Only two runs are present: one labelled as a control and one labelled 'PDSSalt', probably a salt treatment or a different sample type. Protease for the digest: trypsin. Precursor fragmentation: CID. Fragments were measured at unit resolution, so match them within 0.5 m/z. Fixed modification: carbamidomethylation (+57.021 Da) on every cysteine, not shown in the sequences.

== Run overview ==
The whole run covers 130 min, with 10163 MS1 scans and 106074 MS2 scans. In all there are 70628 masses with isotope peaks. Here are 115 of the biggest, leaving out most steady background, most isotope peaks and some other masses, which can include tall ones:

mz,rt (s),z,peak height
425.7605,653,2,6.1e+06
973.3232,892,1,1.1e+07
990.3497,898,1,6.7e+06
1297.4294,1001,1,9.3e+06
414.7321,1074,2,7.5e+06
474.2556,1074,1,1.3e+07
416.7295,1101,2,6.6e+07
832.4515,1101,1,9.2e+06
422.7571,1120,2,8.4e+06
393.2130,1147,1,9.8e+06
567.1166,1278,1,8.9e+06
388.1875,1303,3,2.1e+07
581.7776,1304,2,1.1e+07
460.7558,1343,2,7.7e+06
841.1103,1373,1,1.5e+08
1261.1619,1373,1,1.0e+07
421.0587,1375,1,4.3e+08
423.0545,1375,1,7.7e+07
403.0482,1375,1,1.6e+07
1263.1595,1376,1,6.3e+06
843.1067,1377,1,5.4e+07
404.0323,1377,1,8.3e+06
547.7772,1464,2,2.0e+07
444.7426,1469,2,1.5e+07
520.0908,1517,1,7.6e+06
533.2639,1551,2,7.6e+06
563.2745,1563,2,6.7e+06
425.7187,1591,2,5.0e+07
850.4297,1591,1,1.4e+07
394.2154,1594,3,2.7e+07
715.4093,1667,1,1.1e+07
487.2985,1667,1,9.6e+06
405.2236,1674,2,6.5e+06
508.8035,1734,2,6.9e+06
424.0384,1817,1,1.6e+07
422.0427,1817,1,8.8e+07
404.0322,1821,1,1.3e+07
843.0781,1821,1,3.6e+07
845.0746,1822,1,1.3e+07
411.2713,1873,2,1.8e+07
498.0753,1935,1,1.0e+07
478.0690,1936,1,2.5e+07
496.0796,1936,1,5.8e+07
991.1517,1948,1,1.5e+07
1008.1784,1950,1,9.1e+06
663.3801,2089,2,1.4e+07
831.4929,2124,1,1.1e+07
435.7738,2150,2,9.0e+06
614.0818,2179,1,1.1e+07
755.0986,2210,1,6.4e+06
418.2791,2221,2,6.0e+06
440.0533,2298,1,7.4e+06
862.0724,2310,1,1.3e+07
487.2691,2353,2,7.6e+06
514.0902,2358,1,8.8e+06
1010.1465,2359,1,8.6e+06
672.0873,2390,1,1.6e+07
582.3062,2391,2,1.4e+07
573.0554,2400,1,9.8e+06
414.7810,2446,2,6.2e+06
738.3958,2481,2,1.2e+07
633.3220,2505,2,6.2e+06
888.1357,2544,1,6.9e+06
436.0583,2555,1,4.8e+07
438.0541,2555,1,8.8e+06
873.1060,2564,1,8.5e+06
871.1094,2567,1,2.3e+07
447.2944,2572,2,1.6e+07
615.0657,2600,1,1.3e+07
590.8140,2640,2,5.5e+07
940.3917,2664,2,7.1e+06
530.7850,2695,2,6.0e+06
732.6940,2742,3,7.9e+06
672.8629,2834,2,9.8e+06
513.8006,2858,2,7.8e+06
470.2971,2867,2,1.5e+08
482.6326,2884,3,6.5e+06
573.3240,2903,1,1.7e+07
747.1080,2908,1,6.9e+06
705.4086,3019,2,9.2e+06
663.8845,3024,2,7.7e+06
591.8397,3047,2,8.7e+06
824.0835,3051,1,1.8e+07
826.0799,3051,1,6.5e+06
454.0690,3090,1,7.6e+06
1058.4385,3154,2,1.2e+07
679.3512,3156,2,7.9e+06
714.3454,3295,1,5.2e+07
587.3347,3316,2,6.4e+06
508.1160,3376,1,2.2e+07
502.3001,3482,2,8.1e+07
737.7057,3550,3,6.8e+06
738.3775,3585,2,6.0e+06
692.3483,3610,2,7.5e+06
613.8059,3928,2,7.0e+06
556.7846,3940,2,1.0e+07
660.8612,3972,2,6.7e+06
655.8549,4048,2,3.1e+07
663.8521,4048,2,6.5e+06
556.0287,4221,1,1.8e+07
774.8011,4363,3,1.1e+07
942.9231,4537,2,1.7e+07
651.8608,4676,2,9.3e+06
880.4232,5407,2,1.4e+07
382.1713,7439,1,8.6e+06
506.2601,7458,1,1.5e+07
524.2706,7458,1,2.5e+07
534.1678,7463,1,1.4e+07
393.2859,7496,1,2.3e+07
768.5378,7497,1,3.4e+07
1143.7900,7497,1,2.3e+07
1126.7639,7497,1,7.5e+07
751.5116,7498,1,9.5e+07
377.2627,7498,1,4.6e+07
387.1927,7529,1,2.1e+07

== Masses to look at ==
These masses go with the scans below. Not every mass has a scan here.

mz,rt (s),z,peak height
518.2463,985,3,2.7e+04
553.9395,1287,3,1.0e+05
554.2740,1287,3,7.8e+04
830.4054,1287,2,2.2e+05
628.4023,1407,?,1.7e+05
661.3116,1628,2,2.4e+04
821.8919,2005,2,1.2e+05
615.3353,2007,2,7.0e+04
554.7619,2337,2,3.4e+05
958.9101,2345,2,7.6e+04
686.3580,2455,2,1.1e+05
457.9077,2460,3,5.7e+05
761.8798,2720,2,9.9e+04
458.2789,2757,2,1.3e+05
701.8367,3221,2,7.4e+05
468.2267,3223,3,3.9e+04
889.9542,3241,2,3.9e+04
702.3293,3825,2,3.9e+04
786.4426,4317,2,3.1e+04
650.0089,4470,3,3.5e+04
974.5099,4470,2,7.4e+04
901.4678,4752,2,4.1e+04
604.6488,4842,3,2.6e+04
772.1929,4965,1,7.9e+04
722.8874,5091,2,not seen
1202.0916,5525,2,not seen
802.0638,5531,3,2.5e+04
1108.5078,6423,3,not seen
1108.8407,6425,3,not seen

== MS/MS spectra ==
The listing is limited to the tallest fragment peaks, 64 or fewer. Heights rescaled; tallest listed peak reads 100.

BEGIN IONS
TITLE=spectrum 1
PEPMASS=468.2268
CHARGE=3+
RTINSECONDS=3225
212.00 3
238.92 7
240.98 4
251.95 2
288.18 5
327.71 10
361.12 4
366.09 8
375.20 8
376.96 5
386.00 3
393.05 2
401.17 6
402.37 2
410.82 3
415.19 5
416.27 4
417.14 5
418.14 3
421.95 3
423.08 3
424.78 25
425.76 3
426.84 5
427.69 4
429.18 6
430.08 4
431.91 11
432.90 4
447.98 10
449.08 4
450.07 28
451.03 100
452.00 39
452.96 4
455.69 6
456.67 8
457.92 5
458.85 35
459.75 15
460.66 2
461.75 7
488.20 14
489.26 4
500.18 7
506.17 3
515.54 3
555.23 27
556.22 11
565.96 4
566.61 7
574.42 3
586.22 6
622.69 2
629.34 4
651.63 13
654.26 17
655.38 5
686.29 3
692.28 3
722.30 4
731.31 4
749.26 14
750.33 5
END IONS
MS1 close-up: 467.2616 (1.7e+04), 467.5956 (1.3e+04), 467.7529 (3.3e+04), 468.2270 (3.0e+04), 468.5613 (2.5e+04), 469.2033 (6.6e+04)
Peak labels:
ion	m/z
y4	555.23
y5 +V	654.26
y5(2+)	327.71
b5	586.22
b6 +Y	749.26
b7(2+) +V	424.78
b6(2+) or y3-NH3	375.20
y4 M+1	556.22
y5 M+1	655.38
b6 M+1	750.33
Assignment: NQLETYVYNMK
Certainty: likely, 80%

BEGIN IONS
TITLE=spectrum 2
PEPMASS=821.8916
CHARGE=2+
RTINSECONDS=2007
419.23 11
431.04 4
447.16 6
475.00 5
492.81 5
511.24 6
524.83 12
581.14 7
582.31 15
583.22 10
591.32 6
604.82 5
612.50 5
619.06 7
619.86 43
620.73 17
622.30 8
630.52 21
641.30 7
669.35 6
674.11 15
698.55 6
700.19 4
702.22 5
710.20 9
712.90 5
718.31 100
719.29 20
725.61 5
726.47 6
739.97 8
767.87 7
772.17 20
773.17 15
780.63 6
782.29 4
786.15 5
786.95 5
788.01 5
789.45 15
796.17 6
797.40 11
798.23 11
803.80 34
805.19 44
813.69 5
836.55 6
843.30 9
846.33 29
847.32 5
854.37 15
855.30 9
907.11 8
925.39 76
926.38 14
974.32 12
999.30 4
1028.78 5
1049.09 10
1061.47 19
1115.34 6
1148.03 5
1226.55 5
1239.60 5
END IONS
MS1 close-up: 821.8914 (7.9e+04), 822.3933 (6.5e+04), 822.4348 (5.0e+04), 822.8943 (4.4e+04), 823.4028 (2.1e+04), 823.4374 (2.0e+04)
Peak labels:
ion	m/z
y4	447.16
y7 +PSS	718.31
y8 +A	789.45
y9 +G	846.33
y10 +Q	974.32
y11 +S	1061.47
b5	511.24
b6 +A	582.31
b7 +S	669.35
b8 +Q	797.40
b9 +G	854.37
b10 +A	925.39
a7	641.30
y7 M+1	719.29
y9 M+1	847.32
b9 M+1	855.30
b10 M+1	926.38
Assignment: (pyro)-QIASQASQGAPSSSNAR
Certainty: near certain, 99%

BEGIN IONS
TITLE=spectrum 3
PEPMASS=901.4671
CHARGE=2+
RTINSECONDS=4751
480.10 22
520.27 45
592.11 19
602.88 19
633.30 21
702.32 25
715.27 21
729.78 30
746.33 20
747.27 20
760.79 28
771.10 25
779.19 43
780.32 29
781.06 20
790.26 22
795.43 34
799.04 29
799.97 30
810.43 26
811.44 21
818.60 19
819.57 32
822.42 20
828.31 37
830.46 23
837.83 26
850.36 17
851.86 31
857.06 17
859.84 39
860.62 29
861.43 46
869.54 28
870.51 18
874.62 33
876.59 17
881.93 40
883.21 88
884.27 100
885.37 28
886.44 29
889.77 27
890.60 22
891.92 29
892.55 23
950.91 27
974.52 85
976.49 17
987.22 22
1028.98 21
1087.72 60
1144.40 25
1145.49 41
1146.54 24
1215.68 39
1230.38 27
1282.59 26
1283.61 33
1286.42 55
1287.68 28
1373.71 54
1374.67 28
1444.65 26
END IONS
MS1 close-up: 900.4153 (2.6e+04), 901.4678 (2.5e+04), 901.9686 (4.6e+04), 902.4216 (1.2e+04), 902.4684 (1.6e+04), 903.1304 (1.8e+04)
Peak labels:
ion	m/z
y4	520.27
y5 +L	633.30
y6 +L	746.33
y7 +D	861.43
y8 +I	974.52
y9 +I	1087.72
y10 +Q	1215.68
y12 +SA	1373.71
y13 +A	1444.65
b9	715.27
b10 +I	828.31
b14	1282.59
b10-H2O	810.43
parent-H2O(2+)	892.55
y12 M+1	1374.67
Assignment: SGAAAASAQIIDLLEDTR
Certainty: near certain, 99%

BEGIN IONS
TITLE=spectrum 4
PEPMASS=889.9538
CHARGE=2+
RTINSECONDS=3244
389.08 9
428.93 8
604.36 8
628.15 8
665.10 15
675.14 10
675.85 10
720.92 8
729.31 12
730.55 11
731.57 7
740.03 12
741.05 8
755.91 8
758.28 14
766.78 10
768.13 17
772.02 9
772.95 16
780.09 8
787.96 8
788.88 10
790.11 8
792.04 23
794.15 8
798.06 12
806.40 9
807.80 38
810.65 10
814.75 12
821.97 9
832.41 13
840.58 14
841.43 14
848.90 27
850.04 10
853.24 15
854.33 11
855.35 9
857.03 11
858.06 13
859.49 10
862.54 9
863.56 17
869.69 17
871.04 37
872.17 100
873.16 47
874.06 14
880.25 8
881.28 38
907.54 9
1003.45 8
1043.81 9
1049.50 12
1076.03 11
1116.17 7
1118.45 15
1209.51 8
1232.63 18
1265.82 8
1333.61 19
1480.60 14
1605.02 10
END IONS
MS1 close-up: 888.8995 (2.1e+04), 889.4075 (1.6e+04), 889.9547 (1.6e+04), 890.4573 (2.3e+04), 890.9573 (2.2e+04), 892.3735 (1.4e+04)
Peak labels:
ion	m/z
y3 +LTR	389.08
y5 +NT	604.36
y6 +A	675.14
y10	1118.45
y11 +N	1232.63
y12 +T	1333.61
y13 +F	1480.60
b10	1003.45
b8-NH3 or y7-H2O	758.28
parent-H2O(2+)	881.28
Assignment: AAGVFTNNLDTANTLTR
Certainty: near certain, 99%

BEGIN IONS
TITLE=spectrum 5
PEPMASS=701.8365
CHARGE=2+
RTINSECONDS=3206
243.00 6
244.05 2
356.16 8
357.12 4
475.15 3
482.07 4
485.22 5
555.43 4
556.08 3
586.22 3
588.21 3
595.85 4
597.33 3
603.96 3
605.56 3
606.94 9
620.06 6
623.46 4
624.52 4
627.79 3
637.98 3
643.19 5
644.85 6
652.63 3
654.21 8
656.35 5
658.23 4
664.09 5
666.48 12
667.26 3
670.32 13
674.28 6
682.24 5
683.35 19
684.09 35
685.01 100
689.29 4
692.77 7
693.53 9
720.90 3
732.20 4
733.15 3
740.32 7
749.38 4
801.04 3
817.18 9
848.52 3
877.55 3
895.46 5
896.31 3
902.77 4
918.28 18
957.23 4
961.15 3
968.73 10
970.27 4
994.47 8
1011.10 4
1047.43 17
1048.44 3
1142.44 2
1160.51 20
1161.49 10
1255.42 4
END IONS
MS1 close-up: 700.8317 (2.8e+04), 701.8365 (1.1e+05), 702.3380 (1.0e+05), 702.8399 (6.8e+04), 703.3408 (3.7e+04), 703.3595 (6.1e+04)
Peak labels:
ion	m/z
y5	654.21
y6 +Y	817.18
y7 +T	918.28
y8 +E	1047.43
y9 +L	1160.51
y10(2+) +Q	644.85
b2 +NQ	243.00
b3 +L	356.16
b4 +E	485.22
b5 +T	586.22
b6 +Y	749.38
y9-H2O	1142.44
b6-NH3	732.20
b8-NH3	994.47
parent-H2O(2+)	692.77
parent-NH3(2+)	693.53
y8 M+1	1048.44
y9 M+1	1161.49
Assignment: NQLETYVYNMK
Certainty: near certain, 99%

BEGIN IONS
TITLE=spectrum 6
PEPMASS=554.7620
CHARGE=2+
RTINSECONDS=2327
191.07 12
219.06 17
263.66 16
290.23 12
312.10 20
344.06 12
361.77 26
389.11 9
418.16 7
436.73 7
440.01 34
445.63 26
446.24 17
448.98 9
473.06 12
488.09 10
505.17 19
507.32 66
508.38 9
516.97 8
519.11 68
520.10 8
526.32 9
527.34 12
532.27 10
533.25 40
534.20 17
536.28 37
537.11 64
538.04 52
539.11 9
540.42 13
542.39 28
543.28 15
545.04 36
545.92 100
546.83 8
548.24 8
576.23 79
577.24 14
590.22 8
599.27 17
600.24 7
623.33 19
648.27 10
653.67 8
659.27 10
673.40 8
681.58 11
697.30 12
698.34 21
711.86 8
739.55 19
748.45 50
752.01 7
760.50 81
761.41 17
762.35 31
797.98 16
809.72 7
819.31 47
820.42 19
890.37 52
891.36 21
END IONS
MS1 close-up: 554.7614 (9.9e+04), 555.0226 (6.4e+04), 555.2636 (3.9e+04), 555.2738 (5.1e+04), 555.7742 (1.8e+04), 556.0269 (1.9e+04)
Peak labels:
ion	m/z
y3 +NER	418.16
y5 +GT	576.23
y6 +W	762.35
y7 +G	819.31
y8 +A	890.37
y8(2+)	445.63
b2 +AF	219.06
b3 +A	290.23
b5 +GW	533.25
b6 +G	590.22
y8-H2O(2+)	436.73
b7-H2O	673.40
a2	191.07
y4 or y9(2+)	519.11
parent-H2O(2+)	545.92
b5 M+1	534.20
y5 M+1	577.24
y7 M+1	820.42
y8 M+1	891.36
Assignment: AFAGWGTNER
Certainty: near certain, 99%

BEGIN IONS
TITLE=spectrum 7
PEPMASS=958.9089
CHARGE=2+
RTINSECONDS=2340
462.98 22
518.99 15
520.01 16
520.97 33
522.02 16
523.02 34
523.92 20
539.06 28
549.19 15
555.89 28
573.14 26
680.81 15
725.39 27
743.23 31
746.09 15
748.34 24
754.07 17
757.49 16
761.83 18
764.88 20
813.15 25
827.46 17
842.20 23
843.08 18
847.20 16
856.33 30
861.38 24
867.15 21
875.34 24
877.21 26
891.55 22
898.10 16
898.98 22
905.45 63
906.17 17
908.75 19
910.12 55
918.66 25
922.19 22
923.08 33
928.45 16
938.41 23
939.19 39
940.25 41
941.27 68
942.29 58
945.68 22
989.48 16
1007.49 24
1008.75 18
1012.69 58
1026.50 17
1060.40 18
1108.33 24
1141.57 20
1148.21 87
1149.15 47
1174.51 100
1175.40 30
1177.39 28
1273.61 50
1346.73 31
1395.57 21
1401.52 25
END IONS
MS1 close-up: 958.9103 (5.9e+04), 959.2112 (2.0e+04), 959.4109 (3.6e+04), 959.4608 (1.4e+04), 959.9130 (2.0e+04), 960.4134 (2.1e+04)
Peak labels:
ion	m/z
y5	549.19
y7 +YY	875.34
y8 +N	989.48
y9 +A	1060.40
y10 +N	1174.51
y11 +V	1273.61
y13 +GA	1401.52
b6	573.14
b8 +AV	743.23
b10 +NA	928.45
y10 M+1	1175.40
Assignment: SPSDEGAVNANYYDAESK
Certainty: near certain, 98%

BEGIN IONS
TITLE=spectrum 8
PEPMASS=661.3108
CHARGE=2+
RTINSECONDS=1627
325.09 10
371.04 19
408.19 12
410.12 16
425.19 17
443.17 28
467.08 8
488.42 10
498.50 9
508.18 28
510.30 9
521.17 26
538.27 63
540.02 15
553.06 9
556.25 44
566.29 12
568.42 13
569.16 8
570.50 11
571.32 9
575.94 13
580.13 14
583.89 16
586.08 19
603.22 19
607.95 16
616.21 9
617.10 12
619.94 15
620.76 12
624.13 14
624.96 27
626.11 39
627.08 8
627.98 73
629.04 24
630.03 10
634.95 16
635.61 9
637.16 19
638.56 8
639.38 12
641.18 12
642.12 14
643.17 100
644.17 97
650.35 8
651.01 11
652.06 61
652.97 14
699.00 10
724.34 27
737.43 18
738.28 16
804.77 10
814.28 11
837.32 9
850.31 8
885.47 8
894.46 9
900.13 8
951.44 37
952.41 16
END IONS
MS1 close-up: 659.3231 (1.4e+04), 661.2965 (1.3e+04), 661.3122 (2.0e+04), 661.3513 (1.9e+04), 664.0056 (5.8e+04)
Peak labels:
ion	m/z
y4	508.18
y5 +E	637.16
y6 +S	724.34
y7 +L	837.32
y8 +G	894.46
y9 +G	951.44
y14(2+)	626.11
b6	371.04
b11	814.28
b9-H2O	580.13
parent-H2O(2+)	652.06
y9 M+1	952.41
Assignment: AGGGGAGGLSESVM(ox)R
Certainty: near certain, 99%

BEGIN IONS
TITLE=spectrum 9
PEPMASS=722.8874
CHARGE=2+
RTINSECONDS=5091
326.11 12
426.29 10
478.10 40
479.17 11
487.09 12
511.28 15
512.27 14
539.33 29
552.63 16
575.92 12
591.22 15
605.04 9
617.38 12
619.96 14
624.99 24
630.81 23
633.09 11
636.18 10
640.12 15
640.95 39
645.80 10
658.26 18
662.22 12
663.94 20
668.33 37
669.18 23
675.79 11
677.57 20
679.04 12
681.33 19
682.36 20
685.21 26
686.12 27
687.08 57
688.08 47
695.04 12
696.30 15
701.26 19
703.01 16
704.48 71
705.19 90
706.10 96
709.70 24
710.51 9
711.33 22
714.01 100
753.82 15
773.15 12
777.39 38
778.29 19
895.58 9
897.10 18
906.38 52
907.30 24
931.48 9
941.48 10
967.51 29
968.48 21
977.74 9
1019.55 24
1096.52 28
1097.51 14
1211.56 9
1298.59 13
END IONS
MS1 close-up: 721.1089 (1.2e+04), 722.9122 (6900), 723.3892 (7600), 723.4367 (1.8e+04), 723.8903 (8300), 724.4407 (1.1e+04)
Peak labels:
ion	m/z
y4	478.10
y5 +L	591.22
y6 +W	777.39
y7 +E	906.38
y8 +L	1019.55
y10(2+) +QL	630.81
b4	426.29
b5 +L	539.33
b6 +E	668.33
b8 +WL	967.51
b9 +E	1096.52
b10 +D	1211.56
b11 +S	1298.59
a5	511.28
parent-H2O(2+)	714.01
y4 M+1	479.17
y6 M+1	778.29
y7 M+1	907.30
b8 M+1	968.48
b9 M+1	1097.51
Assignment: ALQLLEWLEDSK
Certainty: near certain, 99%

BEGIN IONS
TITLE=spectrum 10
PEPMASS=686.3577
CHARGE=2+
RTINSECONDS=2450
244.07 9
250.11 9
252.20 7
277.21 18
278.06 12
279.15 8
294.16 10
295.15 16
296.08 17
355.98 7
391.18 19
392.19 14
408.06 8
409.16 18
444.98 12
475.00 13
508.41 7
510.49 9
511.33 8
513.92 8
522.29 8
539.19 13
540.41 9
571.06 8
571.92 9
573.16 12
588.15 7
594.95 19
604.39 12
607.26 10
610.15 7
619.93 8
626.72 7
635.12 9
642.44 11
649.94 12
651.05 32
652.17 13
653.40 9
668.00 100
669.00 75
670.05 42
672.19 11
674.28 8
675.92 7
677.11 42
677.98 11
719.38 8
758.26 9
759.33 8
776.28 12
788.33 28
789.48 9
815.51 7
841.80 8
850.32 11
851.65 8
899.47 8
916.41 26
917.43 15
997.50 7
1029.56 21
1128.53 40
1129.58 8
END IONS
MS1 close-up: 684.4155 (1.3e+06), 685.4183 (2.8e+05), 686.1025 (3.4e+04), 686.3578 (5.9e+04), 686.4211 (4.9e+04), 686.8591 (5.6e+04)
Peak labels:
ion	m/z
y2 +PK	244.07
y4 +FM	522.29
y6 +HE	788.33
y7 +Q	916.41
y8 +I	1029.56
y9(2+) +L	571.92
y10(2+) +A	607.26
y11(2+) +S	651.05
b8	850.32
b9 +F	997.50
b10 +M	1128.53
parent-H2O(2+)	677.11
y6 M+1	789.48
y7 M+1	917.43
b10 M+1	1129.58
Assignment: ASALIQHEFMPK
Certainty: near certain, 99%

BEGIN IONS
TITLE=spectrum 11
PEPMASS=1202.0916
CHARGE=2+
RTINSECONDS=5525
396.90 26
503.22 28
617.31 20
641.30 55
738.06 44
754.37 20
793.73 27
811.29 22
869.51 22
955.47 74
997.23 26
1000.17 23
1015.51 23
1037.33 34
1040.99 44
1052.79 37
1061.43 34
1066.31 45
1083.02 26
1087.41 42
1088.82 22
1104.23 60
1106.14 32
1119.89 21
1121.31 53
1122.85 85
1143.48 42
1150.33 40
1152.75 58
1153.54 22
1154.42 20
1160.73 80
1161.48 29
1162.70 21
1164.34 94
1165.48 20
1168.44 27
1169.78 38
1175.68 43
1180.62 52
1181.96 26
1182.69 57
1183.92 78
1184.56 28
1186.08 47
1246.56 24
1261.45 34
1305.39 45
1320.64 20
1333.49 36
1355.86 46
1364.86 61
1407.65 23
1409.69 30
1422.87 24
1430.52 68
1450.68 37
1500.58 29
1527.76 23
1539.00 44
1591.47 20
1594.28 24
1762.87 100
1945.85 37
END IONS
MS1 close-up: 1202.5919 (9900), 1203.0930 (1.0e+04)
Peak labels:
ion	m/z
y5	641.30
y6 +L	754.37
y8 +SN	955.47
y10 +TL	1169.78
b15	1762.87
Assignment: EVWVFDIDETTLSNLPYYAK
Certainty: toss-up, 60%

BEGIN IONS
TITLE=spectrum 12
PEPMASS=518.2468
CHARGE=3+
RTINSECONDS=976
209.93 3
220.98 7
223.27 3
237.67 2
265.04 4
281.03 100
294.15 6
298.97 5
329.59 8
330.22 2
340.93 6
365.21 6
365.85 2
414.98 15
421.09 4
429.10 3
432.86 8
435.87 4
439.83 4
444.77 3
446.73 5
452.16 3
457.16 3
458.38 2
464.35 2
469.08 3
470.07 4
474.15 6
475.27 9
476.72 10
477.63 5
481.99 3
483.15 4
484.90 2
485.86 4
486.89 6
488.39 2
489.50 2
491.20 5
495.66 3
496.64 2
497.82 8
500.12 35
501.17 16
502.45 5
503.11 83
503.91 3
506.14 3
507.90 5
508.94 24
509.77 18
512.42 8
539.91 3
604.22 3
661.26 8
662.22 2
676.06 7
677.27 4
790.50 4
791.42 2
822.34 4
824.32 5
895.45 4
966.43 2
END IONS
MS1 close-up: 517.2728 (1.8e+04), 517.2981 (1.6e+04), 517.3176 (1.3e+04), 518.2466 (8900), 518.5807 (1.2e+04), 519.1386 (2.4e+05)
Peak labels:
ion	m/z
y5	604.22
y6 +G	661.26
y7 +Y	824.32
y8 +A	895.45
y9 +A	966.43
b4	474.15
y4 or b9(2+)	475.27
y6 M+1	662.22
Assignment: HAQHIAAYGEGNER
Certainty: very likely, 90%

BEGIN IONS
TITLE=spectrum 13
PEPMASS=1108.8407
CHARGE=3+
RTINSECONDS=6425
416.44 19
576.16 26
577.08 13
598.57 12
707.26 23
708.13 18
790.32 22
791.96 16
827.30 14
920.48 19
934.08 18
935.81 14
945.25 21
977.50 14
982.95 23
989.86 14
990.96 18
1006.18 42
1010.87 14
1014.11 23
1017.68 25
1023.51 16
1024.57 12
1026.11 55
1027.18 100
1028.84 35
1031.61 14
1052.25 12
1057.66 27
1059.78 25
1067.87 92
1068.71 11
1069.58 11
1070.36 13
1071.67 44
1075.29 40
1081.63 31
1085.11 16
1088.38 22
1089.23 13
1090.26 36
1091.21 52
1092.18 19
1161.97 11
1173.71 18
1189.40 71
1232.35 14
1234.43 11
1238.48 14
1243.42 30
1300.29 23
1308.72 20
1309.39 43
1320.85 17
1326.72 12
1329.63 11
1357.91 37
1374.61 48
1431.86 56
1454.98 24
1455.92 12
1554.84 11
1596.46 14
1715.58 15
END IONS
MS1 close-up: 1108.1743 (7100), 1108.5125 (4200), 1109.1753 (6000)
Peak labels:
ion	m/z
y5	576.16
y6 +M	707.26
y9 +SVL	1006.18
y11 +MT	1238.48
y18(2+)	935.81
y21(2+) +LAQ	1091.21
b25(2+)	1308.72
b26(2+) +M	1374.61
y20-H2O(2+)	1026.11
y5 M+1	577.08
Assignment: NYDGDVQSDFLAQGFGSLGLMTSVLMCPDGK selected as M+2
Certainty: toss-up, 50%
Close rivals: N(deam)YDGDVQSDFLAQGFGSLGLMTSVLMCPDGK selected as M+1 [long shot, 20%]

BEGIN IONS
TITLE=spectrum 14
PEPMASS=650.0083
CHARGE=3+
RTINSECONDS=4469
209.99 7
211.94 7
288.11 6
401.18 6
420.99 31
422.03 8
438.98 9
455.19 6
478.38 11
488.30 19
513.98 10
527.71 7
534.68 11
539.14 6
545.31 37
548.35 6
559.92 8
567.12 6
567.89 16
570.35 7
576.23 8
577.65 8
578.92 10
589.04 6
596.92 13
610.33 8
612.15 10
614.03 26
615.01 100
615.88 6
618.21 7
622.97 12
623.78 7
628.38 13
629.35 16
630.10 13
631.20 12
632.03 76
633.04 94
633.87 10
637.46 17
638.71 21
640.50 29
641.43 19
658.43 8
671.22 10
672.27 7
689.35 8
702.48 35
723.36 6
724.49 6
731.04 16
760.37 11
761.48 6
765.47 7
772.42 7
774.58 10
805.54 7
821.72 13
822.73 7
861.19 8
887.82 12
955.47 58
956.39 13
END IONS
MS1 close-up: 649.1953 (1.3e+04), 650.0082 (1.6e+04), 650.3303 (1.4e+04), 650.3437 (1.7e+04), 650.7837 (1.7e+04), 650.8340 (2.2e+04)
Peak labels:
ion	m/z
y2 +LR	288.11
y3 +L	401.18
y4 +S	488.30
y5 +G	545.31
y6 +I	658.43
y7 +F	805.54
y8(2+) +A	438.98
y12(2+)	589.04
y17(2+)	861.19
b4	455.19
b5 +D	570.35
b6 +T	671.22
b7 +T	772.42
b14(2+)	702.48
b15(2+) +G	731.04
b16(2+) +S	774.58
b18(2+) +LL	887.82
y6-H2O	640.50
b11-H2O(2+)	527.71
b16-H2O(2+)	765.47
Assignment: VQQVDTTGAGDAFIGSLLR
Certainty: near certain, 99%

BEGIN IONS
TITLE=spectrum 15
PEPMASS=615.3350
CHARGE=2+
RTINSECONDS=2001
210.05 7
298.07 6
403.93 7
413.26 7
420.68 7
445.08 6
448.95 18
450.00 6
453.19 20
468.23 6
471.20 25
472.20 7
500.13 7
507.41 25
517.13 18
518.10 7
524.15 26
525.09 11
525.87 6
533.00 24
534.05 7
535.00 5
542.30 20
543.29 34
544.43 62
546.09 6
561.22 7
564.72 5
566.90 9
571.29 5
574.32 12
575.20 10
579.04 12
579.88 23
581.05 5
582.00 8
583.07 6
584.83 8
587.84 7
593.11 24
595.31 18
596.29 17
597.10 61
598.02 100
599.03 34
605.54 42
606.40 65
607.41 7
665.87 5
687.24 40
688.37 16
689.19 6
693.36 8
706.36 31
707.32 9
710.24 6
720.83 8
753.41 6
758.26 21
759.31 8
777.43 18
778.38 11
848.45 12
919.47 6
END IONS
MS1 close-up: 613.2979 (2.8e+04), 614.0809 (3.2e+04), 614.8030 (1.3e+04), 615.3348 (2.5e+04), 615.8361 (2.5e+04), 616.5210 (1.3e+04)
Peak labels:
ion	m/z
y5	543.29
y6 +Y	706.36
y7 +A	777.43
y8 +A	848.45
y9 +A	919.47
y11(2+) +PA	544.43
y12(2+) +A	579.88
b6	453.19
b7 +A	524.15
b8 +Y	687.24
parent-H2O(2+)	606.40
b7 M+1	525.09
y6 M+1	707.32
y7 M+1	778.38
Assignment: AAPAAAAYPAVTR
Certainty: near certain, 99%

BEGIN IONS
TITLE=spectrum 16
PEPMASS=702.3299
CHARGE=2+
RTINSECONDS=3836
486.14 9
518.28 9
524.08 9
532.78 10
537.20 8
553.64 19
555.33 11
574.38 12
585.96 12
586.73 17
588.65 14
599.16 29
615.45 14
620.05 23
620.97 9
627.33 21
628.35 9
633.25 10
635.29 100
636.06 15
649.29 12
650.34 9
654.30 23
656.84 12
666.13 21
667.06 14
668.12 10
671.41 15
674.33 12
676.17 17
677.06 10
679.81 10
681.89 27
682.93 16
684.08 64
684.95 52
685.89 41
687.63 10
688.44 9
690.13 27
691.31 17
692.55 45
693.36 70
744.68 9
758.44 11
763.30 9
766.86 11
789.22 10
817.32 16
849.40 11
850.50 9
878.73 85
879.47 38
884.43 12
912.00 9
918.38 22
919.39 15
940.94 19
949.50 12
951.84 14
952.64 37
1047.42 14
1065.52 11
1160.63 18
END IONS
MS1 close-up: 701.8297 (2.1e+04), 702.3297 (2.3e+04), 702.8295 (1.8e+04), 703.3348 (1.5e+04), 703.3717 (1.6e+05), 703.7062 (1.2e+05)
Peak labels:
ion	m/z
y4	555.33
y5 +V	654.30
y6 +Y	817.32
y7 +T	918.38
y8 +E	1047.42
y9 +L	1160.63
b4	486.14
b7 +TYV	849.40
y4-H2O	537.20
parent-H2O(2+)	693.36
y7 M+1	919.39
Assignment: N(deam)QLETYVYNMK
Certainty: long shot, 35%
Close rivals: NQ(deam)LETYVYNMK [long shot, 25%]

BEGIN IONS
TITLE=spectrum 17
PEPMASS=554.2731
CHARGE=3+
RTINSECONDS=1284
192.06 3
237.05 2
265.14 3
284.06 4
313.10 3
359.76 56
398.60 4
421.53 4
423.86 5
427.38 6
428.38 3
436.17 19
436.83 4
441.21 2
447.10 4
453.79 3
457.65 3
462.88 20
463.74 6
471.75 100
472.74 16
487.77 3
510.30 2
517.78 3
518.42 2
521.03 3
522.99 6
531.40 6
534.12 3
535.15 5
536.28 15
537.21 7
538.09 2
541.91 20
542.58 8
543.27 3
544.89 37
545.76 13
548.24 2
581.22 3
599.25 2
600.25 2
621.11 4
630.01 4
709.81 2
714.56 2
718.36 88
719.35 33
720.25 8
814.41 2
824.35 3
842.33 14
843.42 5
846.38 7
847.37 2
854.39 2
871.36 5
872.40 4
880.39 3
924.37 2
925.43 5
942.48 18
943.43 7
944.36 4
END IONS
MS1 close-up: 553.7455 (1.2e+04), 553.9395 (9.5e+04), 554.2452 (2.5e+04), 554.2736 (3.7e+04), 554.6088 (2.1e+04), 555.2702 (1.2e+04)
Peak labels:
ion	m/z
y4	447.10
y5 +S	534.12
y7 +PS	718.36
y7(2+)	359.76
y9 +GA	846.38
y9(2+)	423.86
y10(2+) +Q	487.77
y11(2+) +S	531.40
y15(2+)	709.81
b3 +QIA	313.10
b6 +SQA	599.25
b8 +SQ	814.41
b9 +G	871.36
b9(2+)	436.17
b10 +A	942.48
b10(2+)	471.75
b5-H2O	510.30
b10-H2O(2+)	462.88
y7 M+1	719.35
y9 M+1	847.37
b10 M+1	943.43
Assignment: QIASQASQGAPSSSNAR selected as M+1
Certainty: near certain, 99%

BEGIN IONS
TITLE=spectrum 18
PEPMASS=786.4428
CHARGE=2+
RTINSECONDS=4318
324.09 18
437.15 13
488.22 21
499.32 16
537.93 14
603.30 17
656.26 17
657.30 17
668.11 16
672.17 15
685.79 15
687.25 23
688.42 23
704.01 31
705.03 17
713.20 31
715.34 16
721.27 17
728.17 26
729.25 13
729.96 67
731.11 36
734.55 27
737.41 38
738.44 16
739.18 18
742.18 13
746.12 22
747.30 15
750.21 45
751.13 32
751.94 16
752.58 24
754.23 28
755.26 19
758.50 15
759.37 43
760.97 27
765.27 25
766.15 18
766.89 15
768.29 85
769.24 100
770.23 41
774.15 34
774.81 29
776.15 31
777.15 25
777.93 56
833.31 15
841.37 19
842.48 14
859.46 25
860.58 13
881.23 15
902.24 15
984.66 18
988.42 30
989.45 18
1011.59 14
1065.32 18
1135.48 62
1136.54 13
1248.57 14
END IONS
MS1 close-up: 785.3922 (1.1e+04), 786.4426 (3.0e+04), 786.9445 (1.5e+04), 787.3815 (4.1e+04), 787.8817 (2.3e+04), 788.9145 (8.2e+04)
Peak labels:
ion	m/z
y4	488.22
y5 +D	603.30
y8 +QGA	859.46
y9 +E	988.42
y10 +F	1135.48
y11 +L	1248.57
y13(2+) +PL	729.96
b3 +IPL	324.09
b4 +L	437.15
b6 +FE	713.20
b7 +Q	841.37
y6-H2O	656.26
y6-NH3	657.30
y8 M+1	860.58
y9 M+1	989.45
y10 M+1	1136.54
Assignment: IPLLFEQGADVITR
Certainty: near certain, 99%

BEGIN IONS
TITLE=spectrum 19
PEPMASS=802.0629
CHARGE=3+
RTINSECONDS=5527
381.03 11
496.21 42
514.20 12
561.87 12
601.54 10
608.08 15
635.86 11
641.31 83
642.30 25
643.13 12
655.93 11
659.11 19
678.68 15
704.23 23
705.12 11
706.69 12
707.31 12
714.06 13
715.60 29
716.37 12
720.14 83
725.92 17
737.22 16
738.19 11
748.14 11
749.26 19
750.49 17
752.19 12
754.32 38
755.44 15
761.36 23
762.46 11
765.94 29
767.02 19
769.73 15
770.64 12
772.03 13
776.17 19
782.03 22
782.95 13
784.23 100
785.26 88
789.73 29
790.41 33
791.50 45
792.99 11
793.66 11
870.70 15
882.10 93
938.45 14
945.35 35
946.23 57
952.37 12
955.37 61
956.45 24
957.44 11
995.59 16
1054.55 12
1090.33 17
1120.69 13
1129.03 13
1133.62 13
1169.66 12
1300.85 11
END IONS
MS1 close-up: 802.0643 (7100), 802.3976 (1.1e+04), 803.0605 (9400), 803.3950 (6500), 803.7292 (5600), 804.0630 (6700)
Peak labels:
ion	m/z
y3 +YAK	381.03
y5 +PY	641.31
y6 +L	754.32
y8 +SN	955.37
y10 +TL	1169.66
y11(2+) +T	635.86
y16(2+)	945.35
b4	514.20
b6 +FD	776.17
b9 +IDE	1133.62
b15(2+)	882.10
y8-NH3	938.45
b4-H2O	496.21
y5 M+1	642.30
y6 M+1	755.44
y8 M+1	956.45
Assignment: EVWVFDIDETTLSNLPYYAK selected as M+1
Certainty: very likely, 90%

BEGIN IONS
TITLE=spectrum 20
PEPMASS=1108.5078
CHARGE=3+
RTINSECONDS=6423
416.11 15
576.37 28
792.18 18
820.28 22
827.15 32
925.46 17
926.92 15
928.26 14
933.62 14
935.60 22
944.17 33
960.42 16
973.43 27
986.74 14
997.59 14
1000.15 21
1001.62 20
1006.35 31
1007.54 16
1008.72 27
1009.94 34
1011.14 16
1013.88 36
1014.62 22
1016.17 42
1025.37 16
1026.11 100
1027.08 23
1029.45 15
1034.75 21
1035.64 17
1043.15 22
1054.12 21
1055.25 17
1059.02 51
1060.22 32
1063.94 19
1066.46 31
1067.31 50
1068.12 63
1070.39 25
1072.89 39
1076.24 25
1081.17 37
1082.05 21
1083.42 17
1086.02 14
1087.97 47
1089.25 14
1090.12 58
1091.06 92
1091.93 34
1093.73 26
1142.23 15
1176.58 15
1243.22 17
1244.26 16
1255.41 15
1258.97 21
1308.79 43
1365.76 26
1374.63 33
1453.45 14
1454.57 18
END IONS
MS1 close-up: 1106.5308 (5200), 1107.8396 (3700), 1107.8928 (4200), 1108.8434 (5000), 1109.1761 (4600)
Peak labels:
ion	m/z
y4	416.11
y5 +C	576.37
y7 +LM	820.28
y9 +SV	1006.35
y18(2+)	935.60
b7	792.18
b13	1453.45
b19(2+)	986.74
b20(2+) +L	1043.15
b25(2+)	1308.79
b26(2+) +M	1374.63
b27(2+) +C	1454.57
b24-H2O(2+)	1243.22
y9 M+1	1007.54
Assignment: NYDGDVQSDFLAQGFGSLGLMTSVLMCPDGK selected as M+1
Certainty: likely, 65%

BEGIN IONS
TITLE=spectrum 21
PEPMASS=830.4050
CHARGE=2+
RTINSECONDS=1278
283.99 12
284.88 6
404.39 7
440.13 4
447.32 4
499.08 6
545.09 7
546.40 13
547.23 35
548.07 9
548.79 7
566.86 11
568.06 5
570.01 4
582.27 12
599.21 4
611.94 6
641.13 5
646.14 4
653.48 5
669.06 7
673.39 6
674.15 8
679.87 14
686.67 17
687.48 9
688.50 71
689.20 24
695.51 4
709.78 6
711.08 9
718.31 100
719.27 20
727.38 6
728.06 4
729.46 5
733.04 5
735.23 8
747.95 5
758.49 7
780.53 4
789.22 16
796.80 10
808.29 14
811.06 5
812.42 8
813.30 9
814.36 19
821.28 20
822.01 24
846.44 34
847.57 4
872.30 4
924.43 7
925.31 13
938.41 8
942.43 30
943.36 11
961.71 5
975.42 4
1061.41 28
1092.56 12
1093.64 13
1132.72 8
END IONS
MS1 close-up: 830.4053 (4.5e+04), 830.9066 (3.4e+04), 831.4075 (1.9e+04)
Compared with scan 2, this peptide measures about 17.03 Da heavier. The peaks in common include that scan's y4, y7, y8, y9 and y11. Shifted by that mass: scan 2's b6 to 599.21, b8 to 814.36, b10 to 942.43.
Peak labels:
ion	m/z
y4	447.32
y7 +PSS	718.31
y8 +A	789.22
y9 +G	846.44
y11 +SQ	1061.41
y12 +A	1132.72
y12(2+)	566.86
y15(2+) +ASQ	709.78
b6	599.21
b8 +SQ	814.36
b10 +GA	942.43
b6-NH3	582.27
b10-H2O	924.43
b10-NH3	925.31
parent-H2O(2+)	821.28
y7 M+1	719.27
y9 M+1	847.57
b10 M+1	943.36
Assignment: QIASQASQGAPSSSNAR
Certainty: near certain, 99%

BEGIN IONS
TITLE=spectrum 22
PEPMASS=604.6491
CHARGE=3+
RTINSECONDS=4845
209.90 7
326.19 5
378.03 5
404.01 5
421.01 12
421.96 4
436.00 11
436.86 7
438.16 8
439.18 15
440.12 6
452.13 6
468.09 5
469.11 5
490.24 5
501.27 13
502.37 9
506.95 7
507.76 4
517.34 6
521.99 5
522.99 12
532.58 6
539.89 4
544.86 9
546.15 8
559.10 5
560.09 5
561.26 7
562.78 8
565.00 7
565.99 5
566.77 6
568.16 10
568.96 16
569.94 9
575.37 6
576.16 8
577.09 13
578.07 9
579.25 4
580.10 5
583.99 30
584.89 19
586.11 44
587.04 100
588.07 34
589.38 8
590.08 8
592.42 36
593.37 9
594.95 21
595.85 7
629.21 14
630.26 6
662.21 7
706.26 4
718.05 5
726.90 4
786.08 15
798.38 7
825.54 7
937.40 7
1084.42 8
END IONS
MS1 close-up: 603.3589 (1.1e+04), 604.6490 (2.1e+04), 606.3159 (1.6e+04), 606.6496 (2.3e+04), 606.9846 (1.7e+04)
Peak labels:
ion	m/z
y4	501.27
y5 +Q	629.21
y7(2+) +FV	438.16
y13(2+)	786.08
b5	452.13
b9	937.40
b10 +F	1084.42
b11(2+) +V	592.42
b14(2+) +QFH	798.38
y5 M+1	630.26
Assignment: AGLPLQDLEFVQFHPT
Certainty: very likely, 90%

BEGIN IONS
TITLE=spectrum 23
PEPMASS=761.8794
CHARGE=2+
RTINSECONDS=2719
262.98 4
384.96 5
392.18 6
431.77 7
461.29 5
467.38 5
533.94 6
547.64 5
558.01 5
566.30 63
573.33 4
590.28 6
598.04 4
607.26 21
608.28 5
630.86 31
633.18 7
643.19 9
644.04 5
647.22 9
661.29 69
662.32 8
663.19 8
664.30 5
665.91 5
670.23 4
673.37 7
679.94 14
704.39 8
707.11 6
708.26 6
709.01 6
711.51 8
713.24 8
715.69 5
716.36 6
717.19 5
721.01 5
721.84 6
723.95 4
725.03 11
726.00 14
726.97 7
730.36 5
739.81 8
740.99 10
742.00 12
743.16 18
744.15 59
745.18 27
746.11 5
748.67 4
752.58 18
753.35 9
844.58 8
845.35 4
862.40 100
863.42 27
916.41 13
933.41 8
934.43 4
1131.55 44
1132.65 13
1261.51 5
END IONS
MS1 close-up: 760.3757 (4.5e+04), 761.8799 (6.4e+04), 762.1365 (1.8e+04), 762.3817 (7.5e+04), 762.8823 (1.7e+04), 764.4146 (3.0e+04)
Peak labels:
ion	m/z
y5	607.26
y8 +PSA	862.40
y8(2+)	431.77
y9 +A	933.41
y9(2+)	467.38
y11 +PT	1131.55
y11(2+)	566.30
y12(2+) +E	630.86
b2 +VY	262.98
b3 +E	392.18
b6 +PTA	661.29
b9 +PSA	916.41
b6-H2O	643.19
a4	461.29
a7	730.36
y5 M+1	608.28
b6 M+1	662.32
y8 M+1	863.42
y9 M+1	934.43
y11 M+1	1132.65
Assignment: VYEPTAPSAPSTFR
Certainty: very likely, 90%

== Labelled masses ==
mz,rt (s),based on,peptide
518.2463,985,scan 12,HAQHIAAYGEGNER
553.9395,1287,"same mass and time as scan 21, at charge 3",QIASQASQGAPSSSNAR
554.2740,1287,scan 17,QIASQASQGAPSSSNAR selected as M+1
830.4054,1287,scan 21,QIASQASQGAPSSSNAR
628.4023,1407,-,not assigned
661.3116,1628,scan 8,AGGGGAGGLSESVM(ox)R
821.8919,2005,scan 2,(pyro)-QIASQASQGAPSSSNAR
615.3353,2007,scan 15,AAPAAAAYPAVTR
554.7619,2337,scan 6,AFAGWGTNER
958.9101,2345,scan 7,SPSDEGAVNANYYDAESK
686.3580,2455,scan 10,ASALIQHEFMPK
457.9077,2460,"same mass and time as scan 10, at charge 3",ASALIQHEFMPK
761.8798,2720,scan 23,VYEPTAPSAPSTFR
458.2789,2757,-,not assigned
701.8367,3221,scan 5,NQLETYVYNMK
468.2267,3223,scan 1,NQLETYVYNMK (uncertain)
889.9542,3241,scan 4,AAGVFTNNLDTANTLTR
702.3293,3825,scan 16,N(deam)QLETYVYNMK (only a guess)
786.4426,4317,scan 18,IPLLFEQGADVITR
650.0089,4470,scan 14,VQQVDTTGAGDAFIGSLLR
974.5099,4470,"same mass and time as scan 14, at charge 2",VQQVDTTGAGDAFIGSLLR
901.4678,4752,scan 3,SGAAAASAQIIDLLEDTR
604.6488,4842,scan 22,AGLPLQDLEFVQFHPT
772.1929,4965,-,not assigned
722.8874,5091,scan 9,ALQLLEWLEDSK
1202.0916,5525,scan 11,EVWVFDIDETTLSNLPYYAK (uncertain)
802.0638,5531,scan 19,EVWVFDIDETTLSNLPYYAK selected as M+1
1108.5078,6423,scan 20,NYDGDVQSDFLAQGFGSLGLMTSVLMCPDGK selected as M+1 (uncertain)
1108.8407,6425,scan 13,NYDGDVQSDFLAQGFGSLGLMTSVLMCPDGK selected as M+2 (only a guess)